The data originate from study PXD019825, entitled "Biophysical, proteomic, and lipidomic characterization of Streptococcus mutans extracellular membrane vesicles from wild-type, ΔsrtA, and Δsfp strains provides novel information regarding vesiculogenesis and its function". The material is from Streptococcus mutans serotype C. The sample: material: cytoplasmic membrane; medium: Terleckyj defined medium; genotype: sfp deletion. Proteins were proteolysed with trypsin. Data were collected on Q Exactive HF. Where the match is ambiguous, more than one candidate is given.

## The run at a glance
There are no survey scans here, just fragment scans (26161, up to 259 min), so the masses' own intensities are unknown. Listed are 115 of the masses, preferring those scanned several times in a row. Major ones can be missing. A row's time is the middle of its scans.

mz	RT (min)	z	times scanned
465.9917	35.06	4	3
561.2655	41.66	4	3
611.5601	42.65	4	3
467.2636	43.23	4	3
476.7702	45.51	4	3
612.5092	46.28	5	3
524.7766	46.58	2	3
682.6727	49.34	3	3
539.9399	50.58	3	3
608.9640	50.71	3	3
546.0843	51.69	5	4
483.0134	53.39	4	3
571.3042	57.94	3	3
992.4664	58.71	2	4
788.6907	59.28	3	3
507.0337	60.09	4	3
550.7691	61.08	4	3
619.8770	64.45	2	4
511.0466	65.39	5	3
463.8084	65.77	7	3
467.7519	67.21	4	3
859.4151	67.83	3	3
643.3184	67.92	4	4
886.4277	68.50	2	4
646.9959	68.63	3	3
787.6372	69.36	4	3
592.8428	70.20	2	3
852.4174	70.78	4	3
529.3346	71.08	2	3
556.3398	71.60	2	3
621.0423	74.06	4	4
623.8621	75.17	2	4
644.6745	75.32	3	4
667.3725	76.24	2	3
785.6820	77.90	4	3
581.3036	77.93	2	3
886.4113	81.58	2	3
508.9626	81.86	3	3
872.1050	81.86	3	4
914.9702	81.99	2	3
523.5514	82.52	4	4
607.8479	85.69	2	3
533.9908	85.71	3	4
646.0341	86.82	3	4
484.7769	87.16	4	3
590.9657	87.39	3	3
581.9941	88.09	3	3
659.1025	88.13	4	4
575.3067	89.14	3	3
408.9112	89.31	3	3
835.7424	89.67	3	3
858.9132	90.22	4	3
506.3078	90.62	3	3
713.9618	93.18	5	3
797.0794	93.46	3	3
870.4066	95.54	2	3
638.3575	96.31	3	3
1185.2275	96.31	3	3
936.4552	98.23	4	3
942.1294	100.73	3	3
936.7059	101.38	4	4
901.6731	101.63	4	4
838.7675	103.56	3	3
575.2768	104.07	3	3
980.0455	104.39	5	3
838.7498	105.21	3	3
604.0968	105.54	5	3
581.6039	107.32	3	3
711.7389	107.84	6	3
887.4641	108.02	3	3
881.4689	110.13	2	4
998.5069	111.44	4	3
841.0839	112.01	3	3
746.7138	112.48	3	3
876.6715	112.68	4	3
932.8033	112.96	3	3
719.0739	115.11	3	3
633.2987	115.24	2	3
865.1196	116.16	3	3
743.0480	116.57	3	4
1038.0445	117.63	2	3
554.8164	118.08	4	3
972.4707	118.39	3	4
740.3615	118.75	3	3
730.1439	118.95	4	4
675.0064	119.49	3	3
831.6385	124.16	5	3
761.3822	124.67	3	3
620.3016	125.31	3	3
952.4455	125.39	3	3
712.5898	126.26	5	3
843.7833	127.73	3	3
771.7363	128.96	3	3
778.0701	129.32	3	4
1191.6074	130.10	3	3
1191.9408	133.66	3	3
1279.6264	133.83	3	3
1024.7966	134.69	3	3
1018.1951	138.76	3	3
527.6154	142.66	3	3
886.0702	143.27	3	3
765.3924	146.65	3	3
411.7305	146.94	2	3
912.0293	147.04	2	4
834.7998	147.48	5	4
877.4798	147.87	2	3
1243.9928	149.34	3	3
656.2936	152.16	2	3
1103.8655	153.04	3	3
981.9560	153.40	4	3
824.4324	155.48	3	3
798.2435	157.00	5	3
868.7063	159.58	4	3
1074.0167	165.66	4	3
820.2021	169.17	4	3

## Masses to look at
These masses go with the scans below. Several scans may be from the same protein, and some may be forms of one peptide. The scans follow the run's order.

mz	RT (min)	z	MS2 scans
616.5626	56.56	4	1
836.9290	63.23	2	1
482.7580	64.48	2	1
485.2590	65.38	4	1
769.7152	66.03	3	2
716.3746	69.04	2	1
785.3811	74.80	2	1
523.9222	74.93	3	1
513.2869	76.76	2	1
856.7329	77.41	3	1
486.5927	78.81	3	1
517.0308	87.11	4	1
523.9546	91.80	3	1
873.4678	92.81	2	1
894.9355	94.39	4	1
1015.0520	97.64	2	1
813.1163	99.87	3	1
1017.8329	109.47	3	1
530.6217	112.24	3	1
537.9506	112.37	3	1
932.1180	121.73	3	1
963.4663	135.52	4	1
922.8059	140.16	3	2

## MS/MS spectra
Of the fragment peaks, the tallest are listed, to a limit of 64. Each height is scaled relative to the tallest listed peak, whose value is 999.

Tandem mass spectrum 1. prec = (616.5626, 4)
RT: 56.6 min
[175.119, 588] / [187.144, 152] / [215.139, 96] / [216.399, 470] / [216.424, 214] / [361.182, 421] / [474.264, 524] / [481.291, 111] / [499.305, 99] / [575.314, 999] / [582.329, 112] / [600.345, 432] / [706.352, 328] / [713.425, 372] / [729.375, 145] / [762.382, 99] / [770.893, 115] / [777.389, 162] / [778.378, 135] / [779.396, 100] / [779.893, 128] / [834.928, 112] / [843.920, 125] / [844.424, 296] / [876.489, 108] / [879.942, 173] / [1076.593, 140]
Interpretation: RIGATTIYVTHDQTEAMTLADR (confidence 99%)
From: Multiple sugar-binding transport ATP-binding protein MsmK (msmK, Q00752)
Fragment assignments: 175.119 is y1, 187.144 is TI-CO internal, 215.139 is TI internal, 361.182 is y3, 474.264 is y4, 481.291 is b5-H2O, 499.305 is b5, 575.314 is y5, 582.329 is b6-H2O, 600.345 is b6, 706.352 is y6, 713.425 is b7, 770.893 is b14-NH3++, 777.389 is y7, 779.396 is b14++, 779.893 is b14++ 13C, 834.928 is b15-H2O++, 843.920 is b15++, 876.489 is b8, 1076.593 is b10

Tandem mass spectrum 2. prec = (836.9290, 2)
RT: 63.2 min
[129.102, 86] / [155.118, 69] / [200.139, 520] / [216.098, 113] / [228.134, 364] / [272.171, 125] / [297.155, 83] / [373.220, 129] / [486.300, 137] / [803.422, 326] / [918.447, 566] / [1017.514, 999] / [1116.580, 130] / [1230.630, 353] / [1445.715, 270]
Interpretation: NLSQNVVDTTDLTPR (confidence 99%)
From: Nucleotide-binding protein SMU_1306c (SMU_1306c, Q8DTM7)
Fragment assignments: 200.139 is a2, 216.098 is SQ internal, 228.134 is b2, 272.171 is y2, 297.155 is b3-H2O, 373.220 is y3, 486.300 is y4, 803.422 is y7, 918.447 is y8, 1017.514 is y9, 1116.580 is y10, 1230.630 is y11, 1445.715 is y13

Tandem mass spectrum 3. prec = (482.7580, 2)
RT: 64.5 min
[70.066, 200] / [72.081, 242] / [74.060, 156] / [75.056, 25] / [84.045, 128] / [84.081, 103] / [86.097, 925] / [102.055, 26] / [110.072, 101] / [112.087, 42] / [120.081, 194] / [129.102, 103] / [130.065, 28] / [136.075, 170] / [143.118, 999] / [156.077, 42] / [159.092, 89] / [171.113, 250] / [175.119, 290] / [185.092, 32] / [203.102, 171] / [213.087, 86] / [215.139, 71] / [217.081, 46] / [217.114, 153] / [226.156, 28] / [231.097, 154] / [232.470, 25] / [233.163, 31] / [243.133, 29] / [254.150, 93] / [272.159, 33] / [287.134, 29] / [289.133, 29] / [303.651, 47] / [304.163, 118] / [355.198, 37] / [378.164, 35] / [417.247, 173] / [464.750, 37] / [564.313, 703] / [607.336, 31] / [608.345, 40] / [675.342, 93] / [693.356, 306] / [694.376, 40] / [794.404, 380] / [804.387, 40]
Interpretation: GLTEFLER (confidence 99%)
From: Multiple sugar-binding transport ATP-binding protein MsmK (msmK, Q00752)
Fragment assignments: 74.060 is imm(T), 84.045 is imm(E-H2O), 86.097 is imm(L/I), 102.055 is imm(E), 112.087 is imm(R-NH3), 120.081 is imm(F), 143.118 is a2, 171.113 is b2, 175.119 is y1, 203.102 is TE-CO internal, 213.087 is TE-H2O internal, 215.139 is LT internal, 231.097 is TE internal, 243.133 is LE internal, 254.150 is b3-H2O, 272.159 is b3, 287.134 is y2-NH3, 304.163 is y2, 378.164 is TEF internal, 417.247 is y3, 564.313 is y4, 675.342 is y5-H2O, 693.356 is y5, 794.404 is y6

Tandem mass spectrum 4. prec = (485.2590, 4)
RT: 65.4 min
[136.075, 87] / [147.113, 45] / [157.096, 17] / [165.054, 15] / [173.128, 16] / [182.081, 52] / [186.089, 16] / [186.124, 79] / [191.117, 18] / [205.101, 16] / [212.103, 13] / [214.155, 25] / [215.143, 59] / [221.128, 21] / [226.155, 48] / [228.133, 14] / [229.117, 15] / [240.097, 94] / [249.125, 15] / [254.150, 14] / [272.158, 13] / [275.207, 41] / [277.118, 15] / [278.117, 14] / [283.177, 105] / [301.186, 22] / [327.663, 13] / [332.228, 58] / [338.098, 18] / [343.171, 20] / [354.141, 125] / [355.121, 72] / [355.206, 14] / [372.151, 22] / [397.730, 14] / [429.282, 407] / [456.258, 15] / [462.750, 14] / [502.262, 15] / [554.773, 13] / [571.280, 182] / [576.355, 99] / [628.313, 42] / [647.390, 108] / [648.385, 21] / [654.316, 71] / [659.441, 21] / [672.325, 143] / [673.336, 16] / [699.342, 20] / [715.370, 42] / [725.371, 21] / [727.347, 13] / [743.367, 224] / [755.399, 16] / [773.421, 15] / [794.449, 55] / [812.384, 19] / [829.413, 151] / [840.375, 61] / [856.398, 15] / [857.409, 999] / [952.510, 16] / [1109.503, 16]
Interpretation: QQDPKFEIGTFAFPGKK (confidence 99%)
From: Multiple sugar-binding protein (msmE, Q00749)
Fragment assignments: 147.113 is y1, 215.143 is y4++, 240.097 is b2-NH3, 254.150 is IGT-H2O internal, 272.158 is IGT internal, 275.207 is y2, 283.177 is PGK internal, 332.228 is y3, 354.141 is b3-H2O, 355.121 is b3-NH3, 372.151 is b3, 397.730 is y7++, 429.282 is y4, 502.262 is PKFE internal, 576.355 is y5, 647.390 is y6, 727.347 is b6-NH3, 794.449 is y7, 952.510 is y9

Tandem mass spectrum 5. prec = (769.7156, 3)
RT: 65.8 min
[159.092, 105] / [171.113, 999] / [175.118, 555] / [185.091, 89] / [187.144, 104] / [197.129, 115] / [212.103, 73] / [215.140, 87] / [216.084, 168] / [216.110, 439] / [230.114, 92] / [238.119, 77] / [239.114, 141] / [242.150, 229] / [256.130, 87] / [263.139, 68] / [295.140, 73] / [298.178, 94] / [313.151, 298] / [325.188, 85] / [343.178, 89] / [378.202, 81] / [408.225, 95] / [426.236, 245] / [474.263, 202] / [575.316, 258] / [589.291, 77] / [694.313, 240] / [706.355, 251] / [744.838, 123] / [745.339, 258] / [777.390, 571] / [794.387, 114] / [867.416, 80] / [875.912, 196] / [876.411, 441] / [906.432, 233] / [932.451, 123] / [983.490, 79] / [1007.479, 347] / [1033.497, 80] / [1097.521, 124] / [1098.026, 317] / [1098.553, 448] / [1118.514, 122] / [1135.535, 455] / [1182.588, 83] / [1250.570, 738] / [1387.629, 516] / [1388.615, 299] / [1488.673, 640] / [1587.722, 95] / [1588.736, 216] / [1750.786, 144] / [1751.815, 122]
Compared with scan 1, this peptide measures about 156.10 Da lighter. Recurring here: that scan's y1, y4, y5, y6 and y7.
Interpretation: IGATTIYVTHDQTEAMTLADR (confidence 99%)
From: Multiple sugar-binding transport ATP-binding protein MsmK (msmK, Q00752)
Fragment assignments: 171.113 is b2, 175.118 is y1, 187.144 is TI-CO internal, 197.129 is TI-H2O internal, 212.103 is QT-H2O internal, 215.140 is TI internal, 230.114 is QT internal, 239.114 is TH internal, 242.150 is b3, 263.139 is YV internal, 325.188 is b4-H2O, 343.178 is y3-H2O, 378.202 is TIY internal, 426.236 is b5-H2O, 474.263 is y4, 575.316 is y5, 694.313 is y12++, 706.355 is y6, 744.838 is y13++, 777.390 is y7, 794.387 is y14++, 875.912 is y15++, 906.432 is y8, 932.451 is y16++, 1007.479 is y9, 1033.497 is y18++, 1097.521 is y20++, 1098.026 is y20++ 13C, 1118.514 is y10-NH3, 1135.535 is y10, 1250.570 is y11, 1387.629 is y12, 1488.673 is y13, 1587.722 is y14, 1750.786 is y15

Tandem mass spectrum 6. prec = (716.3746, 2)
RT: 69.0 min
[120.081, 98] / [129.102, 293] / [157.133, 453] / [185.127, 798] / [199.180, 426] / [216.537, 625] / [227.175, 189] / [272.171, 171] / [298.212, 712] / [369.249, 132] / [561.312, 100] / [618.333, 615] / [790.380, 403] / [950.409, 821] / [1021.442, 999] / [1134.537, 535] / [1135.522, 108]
Interpretation: AIIIAC(+57.02)GN(+0.98)GAFAPR (confidence 98%)
From: Ferredoxin--NADP reductase (SMU_869, Q8DUN5)
Fragment assignments: 120.081 is imm(F), 157.133 is a2, 185.127 is b2, 199.180 is II-CO internal, 227.175 is II internal, 272.171 is y2, 298.212 is b3, 561.312 is y5, 618.333 is y6, 790.380 is y8, 950.409 is y9, 1021.442 is y10, 1134.537 is y11

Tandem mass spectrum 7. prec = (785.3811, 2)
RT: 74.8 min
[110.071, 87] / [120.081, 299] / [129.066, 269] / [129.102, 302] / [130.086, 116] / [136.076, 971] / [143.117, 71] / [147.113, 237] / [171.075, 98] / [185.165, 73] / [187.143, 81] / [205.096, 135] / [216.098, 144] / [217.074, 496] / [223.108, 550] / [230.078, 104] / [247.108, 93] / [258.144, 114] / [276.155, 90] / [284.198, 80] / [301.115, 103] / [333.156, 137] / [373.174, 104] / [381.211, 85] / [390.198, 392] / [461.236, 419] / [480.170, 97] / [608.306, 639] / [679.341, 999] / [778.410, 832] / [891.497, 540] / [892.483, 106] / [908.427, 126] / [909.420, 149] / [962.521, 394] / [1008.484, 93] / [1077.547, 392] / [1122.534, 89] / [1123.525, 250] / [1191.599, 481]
Interpretation: GASYNDALVAFANEK (confidence 99%)
From: Multiple sugar-binding protein (msmE, Q00749)
Fragment assignments: 120.081 is imm(F), 129.066 is b2, 129.102 is y1-H2O, 130.086 is y1-NH3, 136.076 is imm(Y), 147.113 is y1, 216.098 is b3, 230.078 is ND internal, 258.144 is y2-H2O, 276.155 is y2, 284.198 is ALV internal, 301.115 is NDA internal, 333.156 is FAN internal, 373.174 is y3-NH3, 390.198 is y3, 461.236 is y4, 480.170 is SYND internal, 608.306 is y5, 679.341 is y6, 778.410 is y7, 891.497 is y8, 1077.547 is y10, 1191.599 is y11

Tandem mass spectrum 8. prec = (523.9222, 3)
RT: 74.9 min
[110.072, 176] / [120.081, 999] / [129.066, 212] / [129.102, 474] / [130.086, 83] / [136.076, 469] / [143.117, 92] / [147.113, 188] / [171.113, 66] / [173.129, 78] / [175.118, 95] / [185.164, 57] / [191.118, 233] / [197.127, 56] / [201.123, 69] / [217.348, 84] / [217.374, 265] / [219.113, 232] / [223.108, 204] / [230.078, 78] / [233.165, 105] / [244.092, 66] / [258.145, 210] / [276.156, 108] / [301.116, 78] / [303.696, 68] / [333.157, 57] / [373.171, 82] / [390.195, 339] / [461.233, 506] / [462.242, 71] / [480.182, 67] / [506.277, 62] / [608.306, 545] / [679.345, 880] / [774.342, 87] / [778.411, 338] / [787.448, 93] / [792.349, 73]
Same neutral mass as scan 7, in a different charge state and at about the same time. The peaks in common include that scan's b2, y1, y2, y3, y4, y5, y6 and y7.
Interpretation: GASYNDALVAFANEK (confidence 99%)
From: Multiple sugar-binding protein (msmE, Q00749)
Fragment assignments: 120.081 is imm(F), 129.066 is b2, 129.102 is y1-H2O, 130.086 is y1-NH3, 136.076 is imm(Y), 143.117 is VA-CO internal, 147.113 is y1, 171.113 is VA internal, 191.118 is AF-CO internal, 219.113 is AF internal, 230.078 is ND internal, 244.092 is NE internal, 258.145 is y2-H2O, 276.156 is y2, 301.116 is NDA internal, 333.157 is FAN internal, 373.171 is y3-NH3, 390.195 is y3, 461.233 is y4, 608.306 is y5, 679.345 is y6, 774.342 is b8-H2O, 778.411 is y7, 792.349 is b8

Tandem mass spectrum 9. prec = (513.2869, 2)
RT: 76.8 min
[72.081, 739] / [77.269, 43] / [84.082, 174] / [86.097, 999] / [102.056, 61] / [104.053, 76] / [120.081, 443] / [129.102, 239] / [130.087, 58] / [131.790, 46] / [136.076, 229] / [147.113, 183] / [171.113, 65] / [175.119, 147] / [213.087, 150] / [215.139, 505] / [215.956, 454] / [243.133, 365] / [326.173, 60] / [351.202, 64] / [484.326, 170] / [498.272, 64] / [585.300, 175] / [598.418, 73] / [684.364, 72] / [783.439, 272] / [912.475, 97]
Interpretation: LEVVSFGFK (confidence 99%)
From: Nucleotide-binding protein SMU_1306c (SMU_1306c, Q8DTM7)
Fragment assignments: 72.081 is imm(V), 84.082 is imm(K-NH3), 86.097 is imm(L/I), 102.056 is imm(E), 120.081 is imm(F), 129.102 is y1-H2O, 130.087 is y1-NH3, 147.113 is y1, 215.139 is a2, 243.133 is b2, 351.202 is y3, 498.272 is y4, 585.300 is y5, 684.364 is y6, 783.439 is y7, 912.475 is y8

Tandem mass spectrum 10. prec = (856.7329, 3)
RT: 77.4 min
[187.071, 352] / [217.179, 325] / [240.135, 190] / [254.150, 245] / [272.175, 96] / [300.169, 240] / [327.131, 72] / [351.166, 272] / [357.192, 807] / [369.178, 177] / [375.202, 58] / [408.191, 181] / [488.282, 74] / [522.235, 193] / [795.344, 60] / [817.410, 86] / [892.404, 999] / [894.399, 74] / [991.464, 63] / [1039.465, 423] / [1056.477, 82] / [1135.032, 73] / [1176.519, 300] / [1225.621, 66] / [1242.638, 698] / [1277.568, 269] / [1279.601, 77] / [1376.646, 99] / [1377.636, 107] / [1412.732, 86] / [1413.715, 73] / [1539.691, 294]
Interpretation: EGISANNTEIYVTHFPC(+57.02)INC(+57.02)TK (confidence 99%)
From: Competence protein ComE (IGS65_009210, A0AAX1K251)
Fragment assignments: 187.071 is b2, 369.178 is b4-H2O, 408.191 is y3, 522.235 is y4, 795.344 is y6, 892.404 is y7, 1039.465 is y8, 1135.032 is y19++, 1176.519 is y9, 1277.568 is y10, 1376.646 is y11, 1539.691 is y12

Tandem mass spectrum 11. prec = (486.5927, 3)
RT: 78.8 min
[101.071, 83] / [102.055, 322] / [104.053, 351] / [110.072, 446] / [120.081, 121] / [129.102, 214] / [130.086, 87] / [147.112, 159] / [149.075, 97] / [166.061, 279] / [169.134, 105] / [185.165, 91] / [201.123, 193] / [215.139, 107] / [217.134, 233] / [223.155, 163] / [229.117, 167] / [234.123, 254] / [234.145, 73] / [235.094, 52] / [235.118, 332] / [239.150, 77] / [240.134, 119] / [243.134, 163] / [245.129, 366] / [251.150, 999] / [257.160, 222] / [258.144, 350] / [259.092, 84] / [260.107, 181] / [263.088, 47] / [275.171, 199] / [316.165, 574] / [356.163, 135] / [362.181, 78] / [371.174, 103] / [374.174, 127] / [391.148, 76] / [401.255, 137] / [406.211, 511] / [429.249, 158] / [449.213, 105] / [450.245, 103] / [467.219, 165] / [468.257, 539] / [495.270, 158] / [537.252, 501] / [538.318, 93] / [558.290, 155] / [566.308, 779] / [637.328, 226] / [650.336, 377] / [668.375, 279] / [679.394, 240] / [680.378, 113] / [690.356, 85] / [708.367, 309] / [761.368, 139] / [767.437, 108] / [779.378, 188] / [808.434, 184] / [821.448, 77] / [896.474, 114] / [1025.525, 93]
Interpretation: IHPFAIELMMQK (confidence 99%)
From: Competence protein ComE (IGS65_009210, A0AAX1K251)
Fragment assignments: 101.071 is imm(Q), 102.055 is imm(E), 104.053 is imm(M), 110.072 is imm(H), 120.081 is imm(F), 129.102 is y1-H2O, 130.086 is y1-NH3, 147.112 is y1, 215.139 is IE-CO internal, 217.134 is PF-CO internal, 223.155 is a2, 235.094 is MM-CO internal, 235.118 is HP internal, 243.134 is IE internal, 245.129 is PF internal, 251.150 is b2, 257.160 is y2-H2O, 258.144 is y2-NH3, 260.107 is MQ internal, 263.088 is MM internal, 275.171 is y2, 316.165 is PFA internal, 356.163 is ELM-H2O internal, 374.174 is ELM internal, 391.148 is MMQ internal, 406.211 is y3, 429.249 is PFAI internal, 495.270 is b4, 537.252 is y4, 558.290 is PFAIE internal, 566.308 is b5, 650.336 is y5, 679.394 is b6, 761.368 is y6-H2O, 779.378 is y6, 808.434 is b7
Likely interfering peptide: HLESLGAIVEEVSLPHSK, 4+, precursor 487.02. Ions: 234.145 is y2, 468.257 is y4, 637.328 is b6, 668.375 is y6, 708.367 is b7, 767.437 is y7, 821.448 is b8, 1025.525 is y9

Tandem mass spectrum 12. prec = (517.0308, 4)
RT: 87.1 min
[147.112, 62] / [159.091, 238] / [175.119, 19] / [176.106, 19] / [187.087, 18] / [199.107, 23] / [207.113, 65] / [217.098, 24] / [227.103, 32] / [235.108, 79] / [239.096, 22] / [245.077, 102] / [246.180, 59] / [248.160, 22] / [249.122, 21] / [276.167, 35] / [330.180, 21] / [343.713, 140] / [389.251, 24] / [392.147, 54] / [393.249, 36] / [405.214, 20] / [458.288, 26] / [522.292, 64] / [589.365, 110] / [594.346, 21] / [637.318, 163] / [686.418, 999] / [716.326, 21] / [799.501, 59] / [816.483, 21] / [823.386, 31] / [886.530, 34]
Interpretation: FKELGLKVPETWDEFVK (confidence 99%)
From: Multiple sugar-binding protein (msmE, Q00749)
Fragment assignments: 147.112 is y1, 159.091 is imm(W), 246.180 is y2, 276.167 is b2, 393.249 is y3, 405.214 is b3, 458.288 is b8++, 522.292 is y4, 637.318 is y5, 816.483 is b7, 823.386 is y6

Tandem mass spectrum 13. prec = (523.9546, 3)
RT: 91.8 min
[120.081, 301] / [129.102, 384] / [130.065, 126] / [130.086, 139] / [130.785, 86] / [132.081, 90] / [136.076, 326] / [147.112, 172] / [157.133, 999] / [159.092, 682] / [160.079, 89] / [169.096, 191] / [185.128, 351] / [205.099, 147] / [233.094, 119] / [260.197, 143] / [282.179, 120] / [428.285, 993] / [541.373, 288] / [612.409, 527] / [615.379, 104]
Interpretation: ALMTPNGSWALPAIK (confidence 90%)
From: Multiple sugar-binding protein (msmE, Q00749)
Fragment assignments: 129.102 is y1-H2O, 130.086 is y1-NH3, 147.112 is y1, 157.133 is a2, 159.092 is imm(W), 169.096 is PA internal, 185.128 is b2, 205.099 is MT-CO internal, 233.094 is MT internal, 260.197 is y2, 282.179 is ALP internal, 428.285 is y4, 541.373 is y5, 612.409 is y6

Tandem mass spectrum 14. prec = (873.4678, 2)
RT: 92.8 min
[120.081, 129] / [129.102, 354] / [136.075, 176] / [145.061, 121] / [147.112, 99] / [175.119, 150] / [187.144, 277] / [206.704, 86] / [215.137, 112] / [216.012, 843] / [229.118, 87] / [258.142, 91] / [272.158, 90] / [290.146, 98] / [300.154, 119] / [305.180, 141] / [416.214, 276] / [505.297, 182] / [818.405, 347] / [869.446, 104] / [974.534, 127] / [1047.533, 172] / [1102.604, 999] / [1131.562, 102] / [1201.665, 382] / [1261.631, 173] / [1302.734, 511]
Interpretation: TGN(+0.98)GITVGAGDLALSISAK (confidence 90%)
From: Multiple sugar-binding protein (msmE, Q00749)
Fragment assignments: 129.102 is y1-H2O, 147.112 is y1, 258.142 is TVG internal, 272.158 is GIT internal, 300.154 is DLA internal, 305.180 is y3, 505.297 is y5, 974.534 is y10, 1102.604 is y12, 1201.665 is y13, 1302.734 is y14

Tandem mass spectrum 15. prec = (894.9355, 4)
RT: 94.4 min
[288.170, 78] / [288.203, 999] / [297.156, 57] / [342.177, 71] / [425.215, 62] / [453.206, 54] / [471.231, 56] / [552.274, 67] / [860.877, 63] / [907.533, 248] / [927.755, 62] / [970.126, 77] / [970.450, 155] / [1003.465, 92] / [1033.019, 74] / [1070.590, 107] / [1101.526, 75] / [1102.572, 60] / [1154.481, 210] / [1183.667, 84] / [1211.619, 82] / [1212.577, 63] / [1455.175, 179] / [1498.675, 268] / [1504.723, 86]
Interpretation: no reliable match

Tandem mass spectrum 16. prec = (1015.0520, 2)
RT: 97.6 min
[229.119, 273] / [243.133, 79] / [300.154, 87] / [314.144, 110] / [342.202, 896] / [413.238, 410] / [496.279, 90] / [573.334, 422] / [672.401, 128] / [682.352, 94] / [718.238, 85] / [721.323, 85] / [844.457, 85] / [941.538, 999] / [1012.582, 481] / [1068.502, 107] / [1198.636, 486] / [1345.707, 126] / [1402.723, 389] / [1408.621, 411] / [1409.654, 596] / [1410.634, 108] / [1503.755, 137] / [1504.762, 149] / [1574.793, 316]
Interpretation: IDLIATGFGEAPTAVNQAIK (confidence 99%)
From: Ferredoxin--NADP reductase (SMU_869, Q8DUN5)
Fragment assignments: 229.119 is b2, 314.144 is NQA internal, 342.202 is b3, 413.238 is DLIA internal, 573.334 is y5, 672.401 is y6, 844.457 is y17++, 941.538 is y9, 1012.582 is y10, 1198.636 is y12, 1345.707 is y13, 1402.723 is y14, 1503.755 is y15, 1504.762 is y15 13C, 1574.793 is y16

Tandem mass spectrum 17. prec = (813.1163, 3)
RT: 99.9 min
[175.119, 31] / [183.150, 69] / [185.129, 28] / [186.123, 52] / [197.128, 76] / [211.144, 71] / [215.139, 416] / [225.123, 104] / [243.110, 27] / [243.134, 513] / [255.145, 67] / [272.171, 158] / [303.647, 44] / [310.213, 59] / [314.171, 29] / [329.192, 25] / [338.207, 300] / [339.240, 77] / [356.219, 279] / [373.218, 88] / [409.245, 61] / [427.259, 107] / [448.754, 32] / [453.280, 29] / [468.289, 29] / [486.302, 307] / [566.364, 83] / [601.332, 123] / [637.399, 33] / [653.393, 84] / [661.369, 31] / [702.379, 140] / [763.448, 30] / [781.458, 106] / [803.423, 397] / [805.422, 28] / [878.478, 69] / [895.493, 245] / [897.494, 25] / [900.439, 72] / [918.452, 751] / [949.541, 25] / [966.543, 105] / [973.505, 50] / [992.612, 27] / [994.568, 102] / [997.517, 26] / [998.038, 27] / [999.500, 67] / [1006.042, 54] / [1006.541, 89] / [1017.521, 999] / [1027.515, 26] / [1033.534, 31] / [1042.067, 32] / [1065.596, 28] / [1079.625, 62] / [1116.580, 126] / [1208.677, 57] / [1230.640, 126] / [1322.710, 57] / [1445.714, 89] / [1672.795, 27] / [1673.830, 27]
Compared with scan 2, this peptide measures about 764.48 Da heavier. Shared peaks include that scan's y3, y4, y7, y8, y9, y10, y11 and y13. Moved by the same mass: that scan's b2 to 992.612 (b9 here).
Interpretation: ELLAPLKNLSQNVVDTTDLTPR (confidence 99%)
From: Nucleotide-binding protein SMU_1306c (SMU_1306c, Q8DTM7)
Fragment assignments: 175.119 is y1, 183.150 is PL-CO internal, 185.129 is LA internal, 211.144 is PL internal, 215.139 is a2, 225.123 is b2-H2O, 243.110 is QN internal, 243.134 is b2, 255.145 is y2-NH3, 272.171 is y2, 314.171 is VVD internal, 338.207 is b3-H2O, 339.240 is PLK internal, 356.219 is b3, 373.218 is y3, 409.245 is b4-H2O, 427.259 is b4, 453.280 is PLKN internal, 468.289 is y4-H2O, 486.302 is y4, 566.364 is PLKNL internal, 601.332 is y5, 637.399 is b6, 653.393 is PLKNLS internal, 661.369 is b12++, 702.379 is y6, 803.423 is y7, 900.439 is y8-H2O, 918.452 is y8, 992.612 is b9, 997.517 is y18-NH3++, 999.500 is y9-H2O, 1006.042 is y18++, 1006.541 is y18++ 13C, 1017.521 is y9, 1116.580 is y10, 1230.640 is y11, 1445.714 is y13

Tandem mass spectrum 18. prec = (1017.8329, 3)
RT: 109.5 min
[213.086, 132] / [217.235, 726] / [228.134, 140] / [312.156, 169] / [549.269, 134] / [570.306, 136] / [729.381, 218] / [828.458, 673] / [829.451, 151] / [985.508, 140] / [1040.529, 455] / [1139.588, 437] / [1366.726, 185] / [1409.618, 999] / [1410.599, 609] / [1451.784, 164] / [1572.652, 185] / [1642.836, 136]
Interpretation: TRVLSGDVPDVINIYPQNMDFQEWSK (confidence 90%)
From: Multiple sugar-binding protein (msmE, Q00749)
Fragment assignments: 213.086 is PD internal, 228.134 is IN internal, 312.156 is DVP internal, 549.269 is y4, 570.306 is b11++, 729.381 is b7, 828.458 is b8, 1040.529 is b10, 1139.588 is b11, 1366.726 is b13, 1409.618 is y11, 1572.652 is y12

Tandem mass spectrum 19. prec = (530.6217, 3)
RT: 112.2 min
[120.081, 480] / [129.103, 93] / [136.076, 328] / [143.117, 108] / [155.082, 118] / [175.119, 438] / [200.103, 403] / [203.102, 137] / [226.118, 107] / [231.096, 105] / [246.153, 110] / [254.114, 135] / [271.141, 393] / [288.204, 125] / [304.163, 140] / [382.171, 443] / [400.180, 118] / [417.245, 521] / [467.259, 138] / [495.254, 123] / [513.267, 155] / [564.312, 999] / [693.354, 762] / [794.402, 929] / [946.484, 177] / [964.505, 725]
Against scan 3, this peptide measures about 625.34 Da heavier. Recurring here: that scan's y1, y2, y3, y4, y5 and y6.
Interpretation: EAAQILGLTEFLER (confidence 99%)
From: Multiple sugar-binding transport ATP-binding protein MsmK (msmK, Q00752)
Fragment assignments: 120.081 is imm(F), 175.119 is y1, 200.103 is AQ internal, 203.102 is TE-CO internal, 231.096 is TE internal, 254.114 is b3-H2O, 271.141 is AAQ internal, 304.163 is y2, 382.171 is b4-H2O, 400.180 is b4, 417.245 is y3, 495.254 is b5-H2O, 513.267 is b5, 564.312 is y4, 693.354 is y5, 794.402 is y6, 964.505 is y8

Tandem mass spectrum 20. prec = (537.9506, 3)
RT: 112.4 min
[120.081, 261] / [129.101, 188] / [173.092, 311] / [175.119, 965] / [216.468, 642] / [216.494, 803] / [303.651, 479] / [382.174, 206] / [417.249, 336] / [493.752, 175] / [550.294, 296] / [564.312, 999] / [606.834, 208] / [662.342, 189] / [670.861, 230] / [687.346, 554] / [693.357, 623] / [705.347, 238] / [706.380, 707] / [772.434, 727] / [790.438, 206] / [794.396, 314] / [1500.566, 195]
Interpretation: unidentified

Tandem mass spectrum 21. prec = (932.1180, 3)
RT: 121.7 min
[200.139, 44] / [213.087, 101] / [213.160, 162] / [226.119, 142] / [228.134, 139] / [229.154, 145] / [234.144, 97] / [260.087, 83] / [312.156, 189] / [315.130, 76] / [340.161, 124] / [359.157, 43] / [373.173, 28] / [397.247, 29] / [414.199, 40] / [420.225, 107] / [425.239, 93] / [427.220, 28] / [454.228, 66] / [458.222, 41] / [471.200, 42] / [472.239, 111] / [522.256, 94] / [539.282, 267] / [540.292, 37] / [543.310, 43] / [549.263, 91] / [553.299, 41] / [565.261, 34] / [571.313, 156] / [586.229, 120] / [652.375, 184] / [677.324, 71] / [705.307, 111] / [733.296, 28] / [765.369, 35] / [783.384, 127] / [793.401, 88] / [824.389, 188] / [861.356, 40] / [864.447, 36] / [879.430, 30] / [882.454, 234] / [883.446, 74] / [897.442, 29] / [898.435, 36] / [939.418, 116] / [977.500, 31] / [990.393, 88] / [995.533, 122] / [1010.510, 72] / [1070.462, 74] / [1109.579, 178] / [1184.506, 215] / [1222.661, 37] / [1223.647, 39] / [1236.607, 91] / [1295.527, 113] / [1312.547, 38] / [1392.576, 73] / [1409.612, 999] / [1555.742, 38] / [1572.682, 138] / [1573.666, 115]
Against scan 18, the neutral mass is about 257.14 Da lighter. Shared peaks include scan 18's y4, y11 and y12. Shifted by that mass: scan 18's b7 to 472.239 (b5 here), b8 to 571.313 (b6 here), b10 to 783.384 (b8 here), b11 to 882.454 (b9 here), b13 to 1109.579 (b11 here).
Interpretation: VLSGDVPDVINIYPQNMDFQEWSK (confidence 99%)
From: Multiple sugar-binding protein (msmE, Q00749)
Fragment assignments: 200.139 is IN-CO internal, 213.087 is PD internal, 213.160 is b2, 226.119 is PQ internal, 228.134 is IN internal, 234.144 is y2, 260.087 is SGD internal, 312.156 is DVP internal, 340.161 is PQN internal, 359.157 is SGDV internal, 373.173 is LSGD internal, 420.225 is y3, 425.239 is PDVI internal, 454.228 is b5-H2O, 471.200 is PQNM internal, 472.239 is b5, 539.282 is PDVIN internal, 543.310 is a6, 549.263 is y4, 553.299 is b6-H2O, 571.313 is b6, 586.229 is PQNMD internal, 677.324 is y5, 705.307 is y11++, 733.296 is PQNMDF internal, 765.369 is b8-H2O, 783.384 is b8, 824.389 is y6, 864.447 is b9-H2O, 882.454 is b9, 939.418 is y7, 995.533 is b10, 1070.462 is y8, 1109.579 is b11, 1184.506 is y9, 1222.661 is b12, 1295.527 is y10-NH3, 1312.547 is y10, 1392.576 is y11-NH3, 1409.612 is y11, 1572.682 is y12

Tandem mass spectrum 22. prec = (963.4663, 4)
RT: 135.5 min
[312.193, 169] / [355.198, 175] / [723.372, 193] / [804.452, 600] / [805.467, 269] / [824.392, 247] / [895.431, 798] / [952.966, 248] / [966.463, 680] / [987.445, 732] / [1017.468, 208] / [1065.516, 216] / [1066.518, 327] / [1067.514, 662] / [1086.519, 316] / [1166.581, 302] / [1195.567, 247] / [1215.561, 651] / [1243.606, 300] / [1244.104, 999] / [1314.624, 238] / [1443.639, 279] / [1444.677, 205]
Interpretation: not identified

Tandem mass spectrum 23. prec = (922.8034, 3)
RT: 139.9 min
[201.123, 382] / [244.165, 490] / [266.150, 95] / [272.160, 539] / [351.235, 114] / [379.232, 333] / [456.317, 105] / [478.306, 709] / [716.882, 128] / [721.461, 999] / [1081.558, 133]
Interpretation: TVAIQSFEDLGYFTIDNMPPALVPK (confidence 90%)
From: Nucleotide-binding protein SMU_1306c (SMU_1306c, Q8DTM7)
Fragment assignments: 201.123 is b2, 244.165 is y2, 266.150 is PPA internal, 272.160 is b3, 379.232 is PPAL internal, 456.317 is y4, 721.461 is y7

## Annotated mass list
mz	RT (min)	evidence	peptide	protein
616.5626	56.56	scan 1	RIGATTIYVTHDQTEAMTLADR	msmK
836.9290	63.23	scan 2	NLSQNVVDTTDLTPR	SMU_1306c
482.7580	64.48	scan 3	GLTEFLER	msmK
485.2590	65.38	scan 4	QQDPKFEIGTFAFPGKK	msmE
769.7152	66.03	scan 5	IGATTIYVTHDQTEAMTLADR	msmK
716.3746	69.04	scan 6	AIIIAC(+57.02)GN(+0.98)GAFAPR	SMU_869
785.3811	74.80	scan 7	GASYNDALVAFANEK	msmE
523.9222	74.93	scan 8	GASYNDALVAFANEK	msmE
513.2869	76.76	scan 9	LEVVSFGFK	SMU_1306c
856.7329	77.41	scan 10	EGISANNTEIYVTHFPC(+57.02)INC(+57.02)TK	Competence protein ComE (A0AAX1K251)
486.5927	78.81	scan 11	IHPFAIELMMQK	Competence protein ComE (A0AAX1K251)
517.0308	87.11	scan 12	FKELGLKVPETWDEFVK	msmE
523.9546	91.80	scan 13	ALMTPNGSWALPAIK	msmE
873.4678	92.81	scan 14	TGN(+0.98)GITVGAGDLALSISAK	msmE
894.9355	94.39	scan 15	not assigned	-
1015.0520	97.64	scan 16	IDLIATGFGEAPTAVNQAIK	SMU_869
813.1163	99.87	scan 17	ELLAPLKNLSQNVVDTTDLTPR	SMU_1306c
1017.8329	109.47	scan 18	TRVLSGDVPDVINIYPQNMDFQEWSK	msmE
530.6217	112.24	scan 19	EAAQILGLTEFLER	msmK
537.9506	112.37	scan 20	not assigned	-
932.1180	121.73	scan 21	VLSGDVPDVINIYPQNMDFQEWSK	msmE
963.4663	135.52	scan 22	not assigned	-
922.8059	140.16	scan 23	TVAIQSFEDLGYFTIDNMPPALVPK	SMU_1306c

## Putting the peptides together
- Scans 1, 3, 5 and 19: 4 peptides of Multiple sugar-binding transport ATP-binding protein MsmK (msmK, Q00752). These scans cover residues 118-131 and 184-205 of its 377 residues.
- Scans 2, 9, 17 and 23: 4 peptides of Nucleotide-binding protein SMU_1306c (SMU_1306c, Q8DTM7). These scans cover residues 20-44, 128-149 and 170-178 of its 296 residues.
- Scans 4, 7, 8, 12, 13, 14, 18 and 21: 7 peptides of Multiple sugar-binding protein (msmE, Q00749). These scans cover residues 81-106, 155-171 and 253-318 of its 420 residues.
- Scans 6 and 16: 2 peptides of Ferredoxin--NADP reductase (SMU_869, Q8DUN5). These scans cover residues 120-133 and 300-319 of its 337 residues.
- Scans 10 and 11: 2 peptides of Competence protein ComE (IGS65_009210, A0AAX1K251). These scans cover residues 83-104 and 122-133 of its 150 residues.